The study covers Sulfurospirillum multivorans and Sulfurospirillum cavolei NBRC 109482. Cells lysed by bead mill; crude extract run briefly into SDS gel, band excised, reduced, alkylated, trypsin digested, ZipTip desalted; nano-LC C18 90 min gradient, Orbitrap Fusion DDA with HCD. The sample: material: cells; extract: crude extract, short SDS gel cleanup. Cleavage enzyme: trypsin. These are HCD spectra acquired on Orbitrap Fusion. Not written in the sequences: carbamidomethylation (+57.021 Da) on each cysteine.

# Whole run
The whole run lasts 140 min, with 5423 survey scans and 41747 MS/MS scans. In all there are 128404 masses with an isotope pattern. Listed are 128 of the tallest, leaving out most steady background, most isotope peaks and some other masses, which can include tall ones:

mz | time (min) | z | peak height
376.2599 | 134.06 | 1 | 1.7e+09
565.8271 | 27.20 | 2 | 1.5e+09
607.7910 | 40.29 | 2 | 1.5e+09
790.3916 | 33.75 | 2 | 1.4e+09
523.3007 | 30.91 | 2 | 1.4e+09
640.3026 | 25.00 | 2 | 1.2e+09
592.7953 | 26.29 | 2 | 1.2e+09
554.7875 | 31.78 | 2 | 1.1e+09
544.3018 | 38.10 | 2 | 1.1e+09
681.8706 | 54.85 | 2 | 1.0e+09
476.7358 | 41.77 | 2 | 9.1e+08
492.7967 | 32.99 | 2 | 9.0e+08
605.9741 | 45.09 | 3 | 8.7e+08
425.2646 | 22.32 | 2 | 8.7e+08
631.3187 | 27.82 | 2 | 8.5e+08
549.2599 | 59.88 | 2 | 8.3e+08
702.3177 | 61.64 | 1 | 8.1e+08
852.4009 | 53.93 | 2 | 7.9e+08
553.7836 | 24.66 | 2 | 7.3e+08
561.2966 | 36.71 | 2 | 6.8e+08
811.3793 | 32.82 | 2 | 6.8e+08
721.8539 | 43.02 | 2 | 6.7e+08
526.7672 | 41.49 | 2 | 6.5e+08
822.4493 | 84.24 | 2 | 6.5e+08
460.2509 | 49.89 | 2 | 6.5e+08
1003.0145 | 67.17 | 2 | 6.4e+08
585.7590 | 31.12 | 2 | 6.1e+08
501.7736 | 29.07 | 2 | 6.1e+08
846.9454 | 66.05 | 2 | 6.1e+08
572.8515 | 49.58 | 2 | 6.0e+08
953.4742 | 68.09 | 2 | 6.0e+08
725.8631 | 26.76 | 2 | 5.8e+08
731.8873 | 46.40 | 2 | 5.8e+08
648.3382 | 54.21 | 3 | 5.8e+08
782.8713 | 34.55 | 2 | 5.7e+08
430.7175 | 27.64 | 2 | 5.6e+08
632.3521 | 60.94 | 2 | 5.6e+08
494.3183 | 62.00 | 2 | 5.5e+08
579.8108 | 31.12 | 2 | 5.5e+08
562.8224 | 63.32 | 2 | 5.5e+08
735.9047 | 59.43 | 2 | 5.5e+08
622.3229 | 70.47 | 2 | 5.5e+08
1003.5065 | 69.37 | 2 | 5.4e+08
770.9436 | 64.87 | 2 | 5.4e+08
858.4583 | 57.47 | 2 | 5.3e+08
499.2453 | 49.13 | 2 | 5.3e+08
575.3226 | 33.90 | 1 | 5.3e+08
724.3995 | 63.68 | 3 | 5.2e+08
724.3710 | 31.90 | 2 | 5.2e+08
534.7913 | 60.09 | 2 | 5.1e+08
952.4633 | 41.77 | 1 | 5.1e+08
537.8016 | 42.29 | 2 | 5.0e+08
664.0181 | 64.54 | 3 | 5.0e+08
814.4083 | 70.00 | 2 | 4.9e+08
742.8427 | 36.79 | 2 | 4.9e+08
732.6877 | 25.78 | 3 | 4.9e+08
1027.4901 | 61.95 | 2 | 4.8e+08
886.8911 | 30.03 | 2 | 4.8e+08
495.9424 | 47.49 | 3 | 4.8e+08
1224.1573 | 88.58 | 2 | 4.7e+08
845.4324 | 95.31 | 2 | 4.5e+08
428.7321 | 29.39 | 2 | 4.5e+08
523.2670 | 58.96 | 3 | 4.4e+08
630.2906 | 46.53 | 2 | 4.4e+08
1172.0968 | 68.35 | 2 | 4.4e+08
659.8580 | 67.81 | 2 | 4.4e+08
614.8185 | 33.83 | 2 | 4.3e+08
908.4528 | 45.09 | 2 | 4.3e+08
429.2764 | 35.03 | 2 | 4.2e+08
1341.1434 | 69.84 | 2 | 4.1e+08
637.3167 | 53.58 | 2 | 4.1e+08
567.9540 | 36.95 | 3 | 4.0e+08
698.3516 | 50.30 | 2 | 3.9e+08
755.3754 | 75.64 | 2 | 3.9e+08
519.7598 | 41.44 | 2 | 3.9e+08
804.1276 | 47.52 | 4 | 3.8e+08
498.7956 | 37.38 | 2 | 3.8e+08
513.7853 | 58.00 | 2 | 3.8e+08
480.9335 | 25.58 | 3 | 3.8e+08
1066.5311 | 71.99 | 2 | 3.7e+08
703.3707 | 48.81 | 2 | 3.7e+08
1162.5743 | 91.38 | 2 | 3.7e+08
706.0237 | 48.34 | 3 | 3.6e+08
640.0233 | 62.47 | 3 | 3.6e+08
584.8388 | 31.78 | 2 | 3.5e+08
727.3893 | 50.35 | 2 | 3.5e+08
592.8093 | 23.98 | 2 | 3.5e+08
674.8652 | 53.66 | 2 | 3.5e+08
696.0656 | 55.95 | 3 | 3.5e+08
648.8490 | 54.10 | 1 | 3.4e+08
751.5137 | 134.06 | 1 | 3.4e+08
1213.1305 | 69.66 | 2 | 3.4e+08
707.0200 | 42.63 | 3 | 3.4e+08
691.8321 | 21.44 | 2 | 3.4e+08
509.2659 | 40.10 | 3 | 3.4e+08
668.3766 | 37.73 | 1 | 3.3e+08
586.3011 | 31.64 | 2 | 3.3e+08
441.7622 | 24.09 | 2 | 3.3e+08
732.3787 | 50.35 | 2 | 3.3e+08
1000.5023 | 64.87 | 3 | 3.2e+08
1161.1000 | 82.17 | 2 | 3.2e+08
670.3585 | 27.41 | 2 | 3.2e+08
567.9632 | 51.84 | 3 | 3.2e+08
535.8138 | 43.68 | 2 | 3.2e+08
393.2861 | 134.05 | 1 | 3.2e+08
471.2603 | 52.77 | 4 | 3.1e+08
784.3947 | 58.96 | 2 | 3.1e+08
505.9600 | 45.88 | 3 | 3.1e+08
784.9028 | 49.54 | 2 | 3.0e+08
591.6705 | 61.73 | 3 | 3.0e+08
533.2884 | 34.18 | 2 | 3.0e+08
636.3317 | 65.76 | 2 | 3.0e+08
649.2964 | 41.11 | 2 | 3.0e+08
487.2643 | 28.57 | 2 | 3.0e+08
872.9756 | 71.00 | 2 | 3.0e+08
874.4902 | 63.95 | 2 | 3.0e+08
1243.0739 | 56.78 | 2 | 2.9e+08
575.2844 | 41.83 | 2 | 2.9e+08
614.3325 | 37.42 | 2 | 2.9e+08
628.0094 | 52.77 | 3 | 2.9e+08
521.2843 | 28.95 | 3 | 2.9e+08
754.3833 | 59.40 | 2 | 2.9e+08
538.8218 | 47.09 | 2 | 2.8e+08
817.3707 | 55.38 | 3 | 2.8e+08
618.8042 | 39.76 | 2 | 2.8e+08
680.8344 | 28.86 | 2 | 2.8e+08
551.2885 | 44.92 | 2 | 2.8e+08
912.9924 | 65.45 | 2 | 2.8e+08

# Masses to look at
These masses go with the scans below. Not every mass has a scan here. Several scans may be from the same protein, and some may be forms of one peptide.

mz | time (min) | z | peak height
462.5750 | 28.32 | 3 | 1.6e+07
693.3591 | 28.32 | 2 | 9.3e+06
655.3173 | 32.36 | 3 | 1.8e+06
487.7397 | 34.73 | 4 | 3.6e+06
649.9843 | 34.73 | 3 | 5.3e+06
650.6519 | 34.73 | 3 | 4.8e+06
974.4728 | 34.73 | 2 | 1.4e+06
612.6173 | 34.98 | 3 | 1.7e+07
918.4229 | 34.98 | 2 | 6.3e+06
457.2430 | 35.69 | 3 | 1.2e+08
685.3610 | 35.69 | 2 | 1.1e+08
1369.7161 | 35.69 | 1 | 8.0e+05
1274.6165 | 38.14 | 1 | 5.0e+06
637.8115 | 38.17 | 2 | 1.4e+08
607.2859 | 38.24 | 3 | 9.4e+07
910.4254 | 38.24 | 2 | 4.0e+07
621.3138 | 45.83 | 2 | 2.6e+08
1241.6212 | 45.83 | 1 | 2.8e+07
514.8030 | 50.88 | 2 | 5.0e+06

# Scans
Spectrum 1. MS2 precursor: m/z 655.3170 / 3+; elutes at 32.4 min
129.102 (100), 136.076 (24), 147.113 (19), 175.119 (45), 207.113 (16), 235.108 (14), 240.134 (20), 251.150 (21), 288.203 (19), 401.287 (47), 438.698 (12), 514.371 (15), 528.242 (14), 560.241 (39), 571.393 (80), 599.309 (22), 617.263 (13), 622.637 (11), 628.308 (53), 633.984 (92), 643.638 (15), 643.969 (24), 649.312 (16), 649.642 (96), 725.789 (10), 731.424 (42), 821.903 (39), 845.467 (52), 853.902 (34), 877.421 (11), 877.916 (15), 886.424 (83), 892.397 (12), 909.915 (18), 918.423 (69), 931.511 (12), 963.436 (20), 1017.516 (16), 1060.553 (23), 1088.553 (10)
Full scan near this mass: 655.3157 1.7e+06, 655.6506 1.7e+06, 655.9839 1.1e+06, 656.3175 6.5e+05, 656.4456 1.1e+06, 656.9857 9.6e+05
Call: KEM[+15.9949]ERGEAGDNCGILLR
How sure: firm
Other contenders: none close
Peak annotations: 649.642: precursor-NH3+++; 633.984: precursor-CH4SO+++; 886.424: y16-CH4SO++; 571.393: y5+; 918.423: y16++; 845.467: y7+; 401.287: y3+; 175.119: y1+; 731.424: y6+; 560.241: b10++; 821.903: y15-CH4SO++; 853.902: y15++; 240.134: b2-H2O+; 288.203: y2+; 909.915: y16-NH3++; 649.312: precursor-H2O+++; 1017.516: y9+; 514.371: y4+; 617.263: b11++; 438.698: b7++; 725.789: b13++; 1088.553: y10+

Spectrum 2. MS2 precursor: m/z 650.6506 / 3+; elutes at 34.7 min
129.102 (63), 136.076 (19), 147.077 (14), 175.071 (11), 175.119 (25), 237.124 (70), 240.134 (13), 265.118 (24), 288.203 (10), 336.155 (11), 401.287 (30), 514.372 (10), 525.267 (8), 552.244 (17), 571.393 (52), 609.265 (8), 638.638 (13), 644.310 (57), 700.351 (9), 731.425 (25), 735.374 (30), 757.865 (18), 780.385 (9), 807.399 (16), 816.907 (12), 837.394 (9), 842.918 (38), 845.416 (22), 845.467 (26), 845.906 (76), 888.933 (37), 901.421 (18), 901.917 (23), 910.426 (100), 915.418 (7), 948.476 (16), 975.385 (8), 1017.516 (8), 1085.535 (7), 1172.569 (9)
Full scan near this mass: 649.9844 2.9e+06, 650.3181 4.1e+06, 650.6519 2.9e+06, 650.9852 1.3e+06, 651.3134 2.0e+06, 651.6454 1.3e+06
Call: KEMERGEAGDNCGILLR with an M+2 precursor
How sure: firm
Other contenders: none close
Peak annotations: 910.426: y16++; 845.906: y15++; 644.310: precursor-NH3+++; 571.393: y5+; 401.287: y3+; 845.467: y7+; 731.425: y6+; 175.119: y1+; 901.917: y16-NH3++; 901.421: y16-H2O++; 552.244: b10++; 240.134: b2-H2O+; 514.372: y4+; 288.203: y2+; 837.394: y15-NH3++; 780.385: y14++; 609.265: b11++; 1017.516: y9+

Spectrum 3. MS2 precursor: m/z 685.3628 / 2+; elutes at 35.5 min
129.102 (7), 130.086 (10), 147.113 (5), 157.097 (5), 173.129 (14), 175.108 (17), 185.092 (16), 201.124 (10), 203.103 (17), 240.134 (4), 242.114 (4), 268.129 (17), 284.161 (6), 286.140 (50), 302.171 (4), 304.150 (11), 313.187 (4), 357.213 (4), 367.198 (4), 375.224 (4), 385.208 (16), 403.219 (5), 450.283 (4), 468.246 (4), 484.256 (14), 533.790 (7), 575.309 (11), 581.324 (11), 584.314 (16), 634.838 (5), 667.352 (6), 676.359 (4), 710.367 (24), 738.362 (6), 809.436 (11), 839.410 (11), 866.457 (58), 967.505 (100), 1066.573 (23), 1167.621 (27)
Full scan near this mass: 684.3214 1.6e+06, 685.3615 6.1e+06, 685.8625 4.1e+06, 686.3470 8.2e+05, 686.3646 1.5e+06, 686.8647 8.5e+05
Call: TTTVTGVEMFRK
How sure: firm
Other contenders: none close
Peak annotations: 967.505: y8+; 866.457: y7+; 286.140: b3-H2O+; 1167.621: y10+; 710.367: y5+; 1066.573: y9+; 203.103: b2+; 175.108: a2+; 185.092: b2-H2O+; 385.208: b4-H2O+; 584.314: y10++; 173.129: internal TV-CO; 484.256: y8++; 809.436: y6+; 575.309: y10-H2O++; 581.324: y4+; 304.150: b3+; 201.124: internal TV; 130.086: y1-NH3+; 129.102: y1-H2O+; 533.790: y9++; 284.161: internal TTV-H2O; 157.097: internal GV; 147.113: y1+; 634.838: y11++; 403.219: b4+; 450.283: y3+; 302.171: internal TTV; 357.213: internal VTGV; 676.359: precursor-H2O++; 375.224: a4+

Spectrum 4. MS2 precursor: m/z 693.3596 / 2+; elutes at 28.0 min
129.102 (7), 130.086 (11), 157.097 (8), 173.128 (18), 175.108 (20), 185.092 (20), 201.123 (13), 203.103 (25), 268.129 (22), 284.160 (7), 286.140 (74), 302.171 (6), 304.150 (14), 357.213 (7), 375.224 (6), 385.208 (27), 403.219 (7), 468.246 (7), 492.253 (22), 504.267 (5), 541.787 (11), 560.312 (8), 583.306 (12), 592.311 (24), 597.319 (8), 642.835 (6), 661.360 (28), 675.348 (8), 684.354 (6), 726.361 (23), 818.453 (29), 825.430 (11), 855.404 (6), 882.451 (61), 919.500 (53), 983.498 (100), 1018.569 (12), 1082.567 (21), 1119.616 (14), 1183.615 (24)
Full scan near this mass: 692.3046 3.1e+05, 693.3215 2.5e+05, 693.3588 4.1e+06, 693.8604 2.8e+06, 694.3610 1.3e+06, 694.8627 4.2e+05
Relative to scan 3, this peptide measures about 15.99 Da heavier. Shared peaks include scan 3's b2+, b3+ and b4+. Shifted by that mass: that scan's y4+ to 597.319, y5+ to 726.361, y6+ to 825.430, y7+ to 882.451, y8+ to 983.498.
Call: TTTVTGVEM[+15.9949]FRK
How sure: firm
Other contenders: none close
Peak annotations: 983.498: y8+; 286.140: b3-H2O+; 882.451: y7+; 919.500: y8-CH4SO+; 818.453: y7-CH4SO+; 661.360: precursor-CH4SO++; 385.208: b4-H2O+; 203.103: b2+; 592.311: y10++; 1183.615: y10+; 726.361: y5+; 492.253: y8++; 1082.567: y9+; 175.108: a2+; 185.092: b2-H2O+; 173.128: internal TV-CO; 304.150: b3+; 1119.616: y10-CH4SO+; 201.123: internal TV; 583.306: y10-H2O++; 1018.569: y9-CH4SO+; 130.086: y1-NH3+; 825.430: y6+; 541.787: y9++; 597.319: y4+; 560.312: y10-CH4SO++; 157.097: internal GV; 403.219: b4+; 129.102: y1-H2O+; 284.160: internal TTV-H2O; 357.213: internal VTGV; 302.171: internal TTV; 375.224: a4+; 642.835: y11++; 684.354: precursor-H2O++; 504.267: b5+

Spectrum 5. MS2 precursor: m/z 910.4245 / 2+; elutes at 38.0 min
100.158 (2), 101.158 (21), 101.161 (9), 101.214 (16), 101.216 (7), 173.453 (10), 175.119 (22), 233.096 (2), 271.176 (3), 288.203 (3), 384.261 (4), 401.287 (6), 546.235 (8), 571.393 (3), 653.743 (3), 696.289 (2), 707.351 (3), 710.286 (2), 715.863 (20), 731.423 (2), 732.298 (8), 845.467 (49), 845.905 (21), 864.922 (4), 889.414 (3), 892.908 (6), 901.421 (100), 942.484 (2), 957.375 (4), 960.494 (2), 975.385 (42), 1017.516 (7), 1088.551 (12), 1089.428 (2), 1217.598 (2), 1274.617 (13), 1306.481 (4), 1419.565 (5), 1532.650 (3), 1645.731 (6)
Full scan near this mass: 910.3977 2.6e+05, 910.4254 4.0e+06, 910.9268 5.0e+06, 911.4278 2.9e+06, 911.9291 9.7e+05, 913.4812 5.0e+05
Against scan 1, the neutral mass is about 144.09 Da lighter. The peaks in common include that scan's y1+, y2+, y3+, y5+, y6+, y7+, y9+ and y10+. Moved by the same mass, divided by the ion's charge: scan 1's b13++ to 653.743 (b12++ here).
Call: EMERGEAGDNCGILLR
How sure: firm
Other contenders: none close
Peak annotations: 901.421: precursor-H2O++; 845.467: y7+; 975.385: b9+; 175.119: y1+; 845.905: y15++; 715.863: y13++; 1274.617: y12+; 1088.551: y10+; 546.235: b4+; 732.298: b6+; 1017.516: y9+; 1645.731: b15+; 401.287: y3+; 1419.565: b13+; 384.261: y3-NH3+; 957.375: b9-H2O+; 1306.481: b12+; 571.393: y5+; 271.176: y2-NH3+; 1532.650: b14+; 653.743: b12++; 288.203: y2+; 707.351: y13-NH3++; 1089.428: b10+; 710.286: b13++; 731.423: y6+; 960.494: y8+; 233.096: a2+; 942.484: y8-H2O+; 1217.598: y11+

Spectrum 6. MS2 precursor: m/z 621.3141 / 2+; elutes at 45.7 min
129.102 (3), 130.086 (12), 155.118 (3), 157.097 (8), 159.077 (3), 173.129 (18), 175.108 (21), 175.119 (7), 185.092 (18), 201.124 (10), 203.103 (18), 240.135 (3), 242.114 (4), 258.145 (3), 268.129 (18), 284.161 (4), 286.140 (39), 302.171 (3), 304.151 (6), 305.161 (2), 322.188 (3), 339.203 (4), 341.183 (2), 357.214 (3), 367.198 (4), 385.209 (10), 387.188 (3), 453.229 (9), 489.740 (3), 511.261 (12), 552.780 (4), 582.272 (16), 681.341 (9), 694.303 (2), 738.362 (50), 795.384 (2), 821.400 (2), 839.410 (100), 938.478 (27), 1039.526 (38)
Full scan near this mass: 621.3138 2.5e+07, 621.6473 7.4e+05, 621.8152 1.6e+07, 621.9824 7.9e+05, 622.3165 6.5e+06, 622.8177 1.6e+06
Against scan 3, this peptide measures about 128.10 Da lighter. Recurring here: scan 3's b2+ and b3+. Moved by the same mass: scan 3's y3+ to 322.188 (y2+ here), y4+ to 453.229 (y3+ here), y5+ to 582.272 (y4+ here), y6+ to 681.341 (y5+ here), y7+ to 738.362 (y6+ here).
Call: TTTVTGVEMFR
How sure: firm
Other contenders: none close
Peak annotations: 839.410: y7+; 738.362: y6+; 286.140: b3-H2O+; 1039.526: y9+; 938.478: y8+; 175.108: a2+; 185.092: b2-H2O+; 173.129: internal TV-CO; 203.103: b2+; 582.272: y4+; 511.261: y9-H2O++; 385.209: b4-H2O+; 201.124: internal TV; 681.341: y5+; 453.229: y3+; 157.097: internal GV; 175.119: y1+; 304.151: b3+; 284.161: internal TTV-H2O; 240.135: internal VTG-H2O; 322.188: y2+; 302.171: internal TTV; 258.145: internal VTG; 159.077: internal TG; 357.214: internal VTGV; 387.188: internal TGVE; 129.102: internal GV-CO; 305.161: y2-NH3+; 821.400: y7-H2O+

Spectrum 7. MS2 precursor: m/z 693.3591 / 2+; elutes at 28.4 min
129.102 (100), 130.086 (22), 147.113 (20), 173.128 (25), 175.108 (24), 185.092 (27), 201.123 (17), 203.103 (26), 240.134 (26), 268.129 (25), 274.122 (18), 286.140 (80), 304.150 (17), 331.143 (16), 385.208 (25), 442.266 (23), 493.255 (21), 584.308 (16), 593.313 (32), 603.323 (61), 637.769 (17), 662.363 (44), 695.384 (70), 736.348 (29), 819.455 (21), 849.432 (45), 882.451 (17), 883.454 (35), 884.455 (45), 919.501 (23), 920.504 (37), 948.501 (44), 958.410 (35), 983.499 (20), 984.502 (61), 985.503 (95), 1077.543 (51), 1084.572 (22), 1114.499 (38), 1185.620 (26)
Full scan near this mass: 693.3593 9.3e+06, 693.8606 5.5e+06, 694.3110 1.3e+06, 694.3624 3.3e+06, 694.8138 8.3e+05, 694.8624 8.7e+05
Same precursor as scan 4 and at about the same time. Shared peaks include scan 4's b2+, b3+, y7+ and y8+.
Call: TTTVTGVEM[+15.9949]FRK
How sure: good
Other contenders: none close
Peak annotations: 129.102: y1-H2O+; 286.140: b3-H2O+; 662.363: y5-CH4SO+; 185.092: b2-H2O+; 203.103: b2+; 385.208: b4-H2O+; 175.108: a2+; 919.501: y8-CH4SO+; 130.086: y1-NH3+; 147.113: y1+; 983.499: y8+; 882.451: y7+; 304.150: b3+

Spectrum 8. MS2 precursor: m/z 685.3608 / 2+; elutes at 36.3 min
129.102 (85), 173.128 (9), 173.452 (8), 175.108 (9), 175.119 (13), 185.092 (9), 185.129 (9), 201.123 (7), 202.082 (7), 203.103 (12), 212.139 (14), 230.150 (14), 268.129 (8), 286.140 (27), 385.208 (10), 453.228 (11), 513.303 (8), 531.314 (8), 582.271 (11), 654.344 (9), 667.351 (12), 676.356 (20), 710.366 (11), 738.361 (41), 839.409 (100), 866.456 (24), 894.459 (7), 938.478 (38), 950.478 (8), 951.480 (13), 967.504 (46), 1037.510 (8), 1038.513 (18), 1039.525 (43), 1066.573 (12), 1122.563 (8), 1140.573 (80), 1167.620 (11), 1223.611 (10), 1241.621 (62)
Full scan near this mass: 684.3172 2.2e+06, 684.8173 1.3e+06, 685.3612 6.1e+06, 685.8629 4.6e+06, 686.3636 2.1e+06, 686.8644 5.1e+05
Same precursor as scan 3. Shared peaks include scan 3's b2+, y5+, y7+, y8+, y9+ and y10+.
Call: TTTVTGVEMFRK
How sure: firm
Other contenders: none close
Peak annotations: 129.102: y1-H2O+; 967.504: y8+; 286.140: b3-H2O+; 866.456: y7+; 676.356: precursor-H2O++; 1066.573: y9+; 203.103: b2+; 1167.620: y10+; 710.366: y5+; 385.208: b4-H2O+; 1223.611: b11+; 175.108: a2+; 185.092: b2-H2O+; 950.478: y8-NH3+

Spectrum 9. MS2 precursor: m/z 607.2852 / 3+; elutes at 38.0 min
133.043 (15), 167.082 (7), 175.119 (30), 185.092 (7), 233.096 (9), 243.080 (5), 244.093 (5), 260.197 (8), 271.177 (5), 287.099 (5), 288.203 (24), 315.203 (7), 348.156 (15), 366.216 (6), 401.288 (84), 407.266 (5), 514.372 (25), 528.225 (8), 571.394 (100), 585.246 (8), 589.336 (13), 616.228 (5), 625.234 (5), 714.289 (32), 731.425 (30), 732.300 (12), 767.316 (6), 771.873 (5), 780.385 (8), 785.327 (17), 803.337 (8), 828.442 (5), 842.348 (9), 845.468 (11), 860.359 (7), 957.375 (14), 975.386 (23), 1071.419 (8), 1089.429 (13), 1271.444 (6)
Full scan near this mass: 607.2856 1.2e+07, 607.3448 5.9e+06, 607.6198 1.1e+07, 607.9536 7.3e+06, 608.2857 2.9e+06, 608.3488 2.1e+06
Same neutral mass as scan 5, in a different charge state and at about the same time. Shared peaks include scan 5's b9+, b10+, y1+, y2+, y3+, y5+, y6+ and y7+.
Call: EMERGEAGDNCGILLR
How sure: firm
Other contenders: none close
Peak annotations: 571.394: y5+; 401.288: y3+; 714.289: b6-H2O+; 175.119: y1+; 731.425: y6+; 514.372: y4+; 288.203: y2+; 975.386: b9+; 785.327: b7-H2O+; 133.043: Imm-C(cam); 957.375: b9-H2O+; 1089.429: b10+; 732.300: b6+; 845.468: y7+; 233.096: a2+; 842.348: b8-H2O+; 780.385: y14++; 585.246: b5-H2O+; 528.225: b4-H2O+; 803.337: b7+; 1071.419: b10-H2O+; 860.359: b8+; 366.216: y6++; 771.873: y14-NH3++; 828.442: y7-NH3+; 616.228: b11-H2O++; 287.099: internal GDN; 271.177: y2-NH3+; 625.234: b11++; 244.093: internal AGD; 243.080: b2-H2O+

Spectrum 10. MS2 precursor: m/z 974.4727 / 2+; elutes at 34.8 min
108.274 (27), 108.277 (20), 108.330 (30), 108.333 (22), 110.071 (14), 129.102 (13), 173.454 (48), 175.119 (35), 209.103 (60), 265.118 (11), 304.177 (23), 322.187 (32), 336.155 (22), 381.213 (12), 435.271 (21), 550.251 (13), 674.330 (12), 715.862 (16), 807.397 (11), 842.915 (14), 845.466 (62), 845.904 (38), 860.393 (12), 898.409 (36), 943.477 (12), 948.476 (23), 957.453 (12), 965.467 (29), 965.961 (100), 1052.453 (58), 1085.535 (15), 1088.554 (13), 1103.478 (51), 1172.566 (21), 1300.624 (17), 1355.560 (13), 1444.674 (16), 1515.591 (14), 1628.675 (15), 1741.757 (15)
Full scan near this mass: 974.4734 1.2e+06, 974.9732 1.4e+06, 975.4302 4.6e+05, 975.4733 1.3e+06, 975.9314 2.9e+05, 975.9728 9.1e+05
Relative to scan 1, the neutral mass is about 16.00 Da lighter. Shared peaks include that scan's y1+, y7+ and y10+. Moved by the same mass, divided by the ion's charge: scan 1's y15++ to 845.904.
Call: KEMERGEAGDNCGILLR
How sure: good
Other contenders: none close
Peak annotations: 965.961: precursor-NH3++; 845.466: y7+; 1103.478: b10+; 845.904: y15++; 175.119: y1+; 965.467: precursor-H2O++; 715.862: y13++; 1088.554: y10+; 674.330: b5+; 860.393: b7+
Probably mixed in: HAIICSTDPNEESDFSK [z=2] - 209.103: b2+; 322.187: b3+; 381.213: y3+; 435.271: b4+; 898.409: b8+; 1052.453: y9+; 1355.560: y12+; 1515.591: y13+; 1628.675: y14+; 1741.757: y15+

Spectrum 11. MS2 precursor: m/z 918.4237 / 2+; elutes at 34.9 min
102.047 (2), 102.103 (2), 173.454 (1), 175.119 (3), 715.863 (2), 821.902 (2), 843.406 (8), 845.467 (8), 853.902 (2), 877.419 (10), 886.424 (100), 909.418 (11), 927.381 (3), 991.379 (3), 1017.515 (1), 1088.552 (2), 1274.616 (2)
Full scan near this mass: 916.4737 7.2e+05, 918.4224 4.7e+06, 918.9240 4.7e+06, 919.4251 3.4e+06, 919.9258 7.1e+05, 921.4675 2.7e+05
Against scan 5, the neutral mass is about 16.00 Da heavier. Shared peaks include scan 5's y1+, y7+, y9+, y10+, y12+ and y13++. Shifted by that mass, divided by the ion's charge: scan 5's b9+ to 991.379, y15++ to 853.902.
Call: EM[+15.9949]ERGEAGDNCGILLR
How sure: good
Other contenders: none close
Peak annotations: 886.424: precursor-CH4SO++; 909.418: precursor-H2O++; 845.467: y7+; 991.379: b9+; 175.119: y1+; 927.381: b9-CH4SO+; 715.863: y13++; 1088.552: y10+; 1274.616: y12+; 853.902: y15++; 821.902: y15-CH4SO++; 1017.515: y9+

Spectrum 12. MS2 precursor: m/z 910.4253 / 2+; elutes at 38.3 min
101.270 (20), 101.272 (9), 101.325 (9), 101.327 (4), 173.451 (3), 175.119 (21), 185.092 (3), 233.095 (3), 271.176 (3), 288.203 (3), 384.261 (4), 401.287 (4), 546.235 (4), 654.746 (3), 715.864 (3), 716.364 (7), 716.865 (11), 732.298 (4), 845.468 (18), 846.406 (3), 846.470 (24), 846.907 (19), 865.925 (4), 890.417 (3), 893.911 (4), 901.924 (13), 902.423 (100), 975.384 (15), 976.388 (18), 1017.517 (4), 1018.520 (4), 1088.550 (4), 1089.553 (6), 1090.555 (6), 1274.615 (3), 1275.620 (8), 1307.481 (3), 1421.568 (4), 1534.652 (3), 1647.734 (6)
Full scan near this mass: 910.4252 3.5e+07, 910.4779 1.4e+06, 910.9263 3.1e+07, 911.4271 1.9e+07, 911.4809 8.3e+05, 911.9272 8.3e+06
Same precursor as scan 5 and at about the same time. Shared peaks include that scan's y1+, y2+, y3+, y7+, y9+, y10+, y12+ and y13++.
Call: EMERGEAGDNCGILLR
How sure: firm
Other contenders: none close
Peak annotations: 175.119: y1+; 845.468: y7+; 975.384: b9+; 546.235: b4+; 1088.550: y10+; 1018.520: y9+ iso1; 732.298: b6+; 384.261: y3-NH3+; 401.287: y3+; 1017.517: y9+; 271.176: y2-NH3+; 1274.615: y12+; 715.864: y13++; 288.203: y2+; 233.095: a2+

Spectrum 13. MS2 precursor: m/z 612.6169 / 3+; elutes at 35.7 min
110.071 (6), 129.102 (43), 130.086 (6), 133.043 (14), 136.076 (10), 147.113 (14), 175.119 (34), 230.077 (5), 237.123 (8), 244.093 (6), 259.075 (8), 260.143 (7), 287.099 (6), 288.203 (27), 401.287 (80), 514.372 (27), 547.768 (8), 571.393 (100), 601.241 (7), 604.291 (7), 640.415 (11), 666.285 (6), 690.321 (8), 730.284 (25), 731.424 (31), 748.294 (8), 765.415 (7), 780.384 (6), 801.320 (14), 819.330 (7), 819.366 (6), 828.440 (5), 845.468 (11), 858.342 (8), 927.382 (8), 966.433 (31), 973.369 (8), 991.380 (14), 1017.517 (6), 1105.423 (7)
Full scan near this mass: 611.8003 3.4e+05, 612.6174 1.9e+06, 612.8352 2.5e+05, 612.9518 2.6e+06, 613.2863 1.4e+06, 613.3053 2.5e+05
Same neutral mass as scan 11, in a different charge state. Shared peaks include that scan's b9+, y1+, y7+ and y9+.
Call: EM[+15.9949]ERGEAGDNCGILLR
How sure: firm
Other contenders: none close
Peak annotations: 571.393: y5+; 401.287: y3+; 175.119: y1+; 731.424: y6+; 288.203: y2+; 514.372: y4+; 730.284: b6-H2O+; 133.043: Imm-C(cam); 991.380: b9+; 801.320: b7-H2O+; 845.468: y7+; 973.369: b9-H2O+; 259.075: b2-H2O+; 748.294: b6+; 927.382: b9-CH4SO+; 858.342: b8-H2O+; 601.241: b5-H2O+; 1105.423: b10+; 819.330: b7+; 287.099: internal GDN; 244.093: internal AGD; 780.384: y14++; 1017.517: y9+; 828.440: y7-NH3+; 230.077: internal DN

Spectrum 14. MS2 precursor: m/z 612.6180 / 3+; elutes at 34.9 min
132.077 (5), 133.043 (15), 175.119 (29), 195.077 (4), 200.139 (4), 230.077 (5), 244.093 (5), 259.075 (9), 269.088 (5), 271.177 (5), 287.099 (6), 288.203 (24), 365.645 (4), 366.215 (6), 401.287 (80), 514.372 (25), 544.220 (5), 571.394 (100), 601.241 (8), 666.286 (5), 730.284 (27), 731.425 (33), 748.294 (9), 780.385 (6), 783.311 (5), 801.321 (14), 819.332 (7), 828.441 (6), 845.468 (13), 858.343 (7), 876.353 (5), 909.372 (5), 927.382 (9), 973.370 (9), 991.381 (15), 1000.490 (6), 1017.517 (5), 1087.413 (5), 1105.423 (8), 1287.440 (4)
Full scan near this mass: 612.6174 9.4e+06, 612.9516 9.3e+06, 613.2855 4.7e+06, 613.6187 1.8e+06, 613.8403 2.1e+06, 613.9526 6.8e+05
Same neutral mass as scan 11, in a different charge state and at about the same time. Recurring here: that scan's b9+, y1+, y7+ and y9+.
Call: EM[+15.9949]ERGEAGDNCGILLR
How sure: firm
Other contenders: none close
Peak annotations: 571.394: y5+; 401.287: y3+; 731.425: y6+; 175.119: y1+; 730.284: b6-H2O+; 514.372: y4+; 288.203: y2+; 991.381: b9+; 133.043: Imm-C(cam); 801.321: b7-H2O+; 845.468: y7+; 973.370: b9-H2O+; 748.294: b6+; 927.382: b9-CH4SO+; 259.075: b2-H2O+; 601.241: b5-H2O+; 1105.423: b10+; 819.332: b7+; 858.343: b8-H2O+; 828.441: y7-NH3+; 287.099: internal GDN; 366.215: y6++; 780.385: y14++; 1000.490: y9-NH3+; 1017.517: y9+; 544.220: b4-H2O+; 876.353: b8+; 1087.413: b10-H2O+; 230.077: internal DN; 244.093: internal AGD; 271.177: y2-NH3+; 365.645: b6-H2O++

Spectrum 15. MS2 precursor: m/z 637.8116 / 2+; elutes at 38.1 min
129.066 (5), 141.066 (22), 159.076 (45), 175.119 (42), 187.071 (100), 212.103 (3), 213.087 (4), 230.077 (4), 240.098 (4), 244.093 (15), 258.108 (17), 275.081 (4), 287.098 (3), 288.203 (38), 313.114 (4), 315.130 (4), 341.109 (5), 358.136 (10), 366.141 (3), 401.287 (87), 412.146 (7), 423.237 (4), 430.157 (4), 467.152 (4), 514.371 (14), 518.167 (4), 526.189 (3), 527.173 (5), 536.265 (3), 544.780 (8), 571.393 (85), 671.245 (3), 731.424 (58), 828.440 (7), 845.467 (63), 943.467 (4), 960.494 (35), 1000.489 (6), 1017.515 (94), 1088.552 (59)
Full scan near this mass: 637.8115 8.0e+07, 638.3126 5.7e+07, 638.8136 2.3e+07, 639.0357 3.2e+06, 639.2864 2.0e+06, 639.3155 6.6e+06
Against scan 9, this peptide measures about 545.23 Da lighter. The peaks in common include scan 9's y1+, y2+, y3+, y4+, y5+, y6+ and y7+. Shifted by that mass: scan 9's b6+ to 187.071 (b2+ here), b7+ to 258.108 (b3+ here), b8+ to 315.130 (b4+ here), b9+ to 430.157 (b5+ here).
Call: GEAGDNCGILLR
How sure: firm
Other contenders: none close
Peak annotations: 187.071: b2+; 1017.515: y9+; 401.287: y3+; 571.393: y5+; 845.467: y7+; 1088.552: y10+; 731.424: y6+; 159.076: a2+; 175.119: y1+; 288.203: y2+; 960.494: y8+; 258.108: b3+; 244.093: internal AGD; 514.371: y4+; 358.136: internal AGDN; 544.780: y10++; 828.440: y7-NH3+; 412.146: b5-H2O+; 1000.489: y9-NH3+; 129.066: internal AG; 527.173: b6-NH3+; 423.237: y7++; 240.098: b3-H2O+; 430.157: b5+; 275.081: internal NC; 230.077: internal DN; 315.130: b4+; 943.467: y8-NH3+; 526.189: b6-H2O+; 287.098: internal GDN; 536.265: y10-NH3++

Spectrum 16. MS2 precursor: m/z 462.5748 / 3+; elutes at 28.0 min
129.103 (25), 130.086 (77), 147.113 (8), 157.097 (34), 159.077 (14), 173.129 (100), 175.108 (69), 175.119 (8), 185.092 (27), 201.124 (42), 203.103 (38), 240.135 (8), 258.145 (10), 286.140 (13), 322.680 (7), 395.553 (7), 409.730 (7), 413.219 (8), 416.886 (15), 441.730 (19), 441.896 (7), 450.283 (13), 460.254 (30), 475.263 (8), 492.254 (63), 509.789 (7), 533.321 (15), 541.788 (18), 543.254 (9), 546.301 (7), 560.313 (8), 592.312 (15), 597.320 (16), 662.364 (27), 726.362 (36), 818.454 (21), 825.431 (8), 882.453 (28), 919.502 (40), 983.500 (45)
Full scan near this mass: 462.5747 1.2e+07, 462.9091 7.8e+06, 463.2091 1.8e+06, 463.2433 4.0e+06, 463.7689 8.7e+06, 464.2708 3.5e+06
The same neutral mass as scan 7, in a different charge state and at about the same time. Recurring here: scan 7's b2+, y1+, y7+ and y8+.
Call: TTTVTGVEM[+15.9949]FRK
How sure: firm
Other contenders: none close
Peak annotations: 173.129: internal TV-CO; 130.086: y1-NH3+; 175.108: a2+; 492.254: y8++; 983.500: y8+; 201.124: internal TV; 919.502: y8-CH4SO+; 203.103: b2+; 726.362: y5+; 157.097: internal GV; 460.254: y8-CH4SO++; 882.453: y7+; 185.092: b2-H2O+; 662.364: y5-CH4SO+; 129.103: y1-H2O+; 818.454: y7-CH4SO+; 441.730: y7++; 541.788: y9++; 597.320: y4+; 592.312: y10++; 533.321: y4-CH4SO+; 159.077: internal TG; 286.140: b3-H2O+; 450.283: y3+; 258.145: internal VTG; 147.113: y1+; 240.135: internal VTG-H2O; 413.219: y6++; 560.313: y10-CH4SO++; 825.431: y6+; 409.730: y7-CH4SO++; 509.789: y9-CH4SO++

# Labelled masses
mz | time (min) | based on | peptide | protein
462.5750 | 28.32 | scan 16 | TTTVTGVEM[+15.9949]FRK | tuf
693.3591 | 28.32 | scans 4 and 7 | TTTVTGVEM[+15.9949]FRK | tuf
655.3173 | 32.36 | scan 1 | KEM[+15.9949]ERGEAGDNCGILLR | tuf
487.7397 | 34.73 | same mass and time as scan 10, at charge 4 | KEMERGEAGDNCGILLR | tuf
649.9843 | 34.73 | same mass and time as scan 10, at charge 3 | KEMERGEAGDNCGILLR | tuf
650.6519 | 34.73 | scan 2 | KEMERGEAGDNCGILLR with an M+2 precursor | tuf
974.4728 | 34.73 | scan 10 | KEMERGEAGDNCGILLR | tuf
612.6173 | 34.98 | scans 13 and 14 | EM[+15.9949]ERGEAGDNCGILLR | tuf
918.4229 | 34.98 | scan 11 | EM[+15.9949]ERGEAGDNCGILLR | tuf
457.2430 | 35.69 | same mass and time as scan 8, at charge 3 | TTTVTGVEMFRK | tuf
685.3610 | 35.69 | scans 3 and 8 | TTTVTGVEMFRK | tuf
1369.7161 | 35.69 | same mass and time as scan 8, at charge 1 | TTTVTGVEMFRK | tuf
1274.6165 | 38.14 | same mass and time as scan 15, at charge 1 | GEAGDNCGILLR | tuf
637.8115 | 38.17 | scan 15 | GEAGDNCGILLR | tuf
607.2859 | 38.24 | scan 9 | EMERGEAGDNCGILLR | tuf
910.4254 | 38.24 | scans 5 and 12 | EMERGEAGDNCGILLR | tuf
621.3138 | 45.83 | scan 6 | TTTVTGVEMFR | tuf
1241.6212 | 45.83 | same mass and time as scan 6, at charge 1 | TTTVTGVEMFR | tuf
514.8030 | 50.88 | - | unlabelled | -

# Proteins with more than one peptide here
- Scans 1, 2, 3, 4, 5, 6, 7, 8, 9, 10, 11, 12, 13, 14, 15 and 16: 5 peptides of Elongation factor Tu (tuf, A0AA86DX87). These scans cover residues 258-285 of its 399 residues.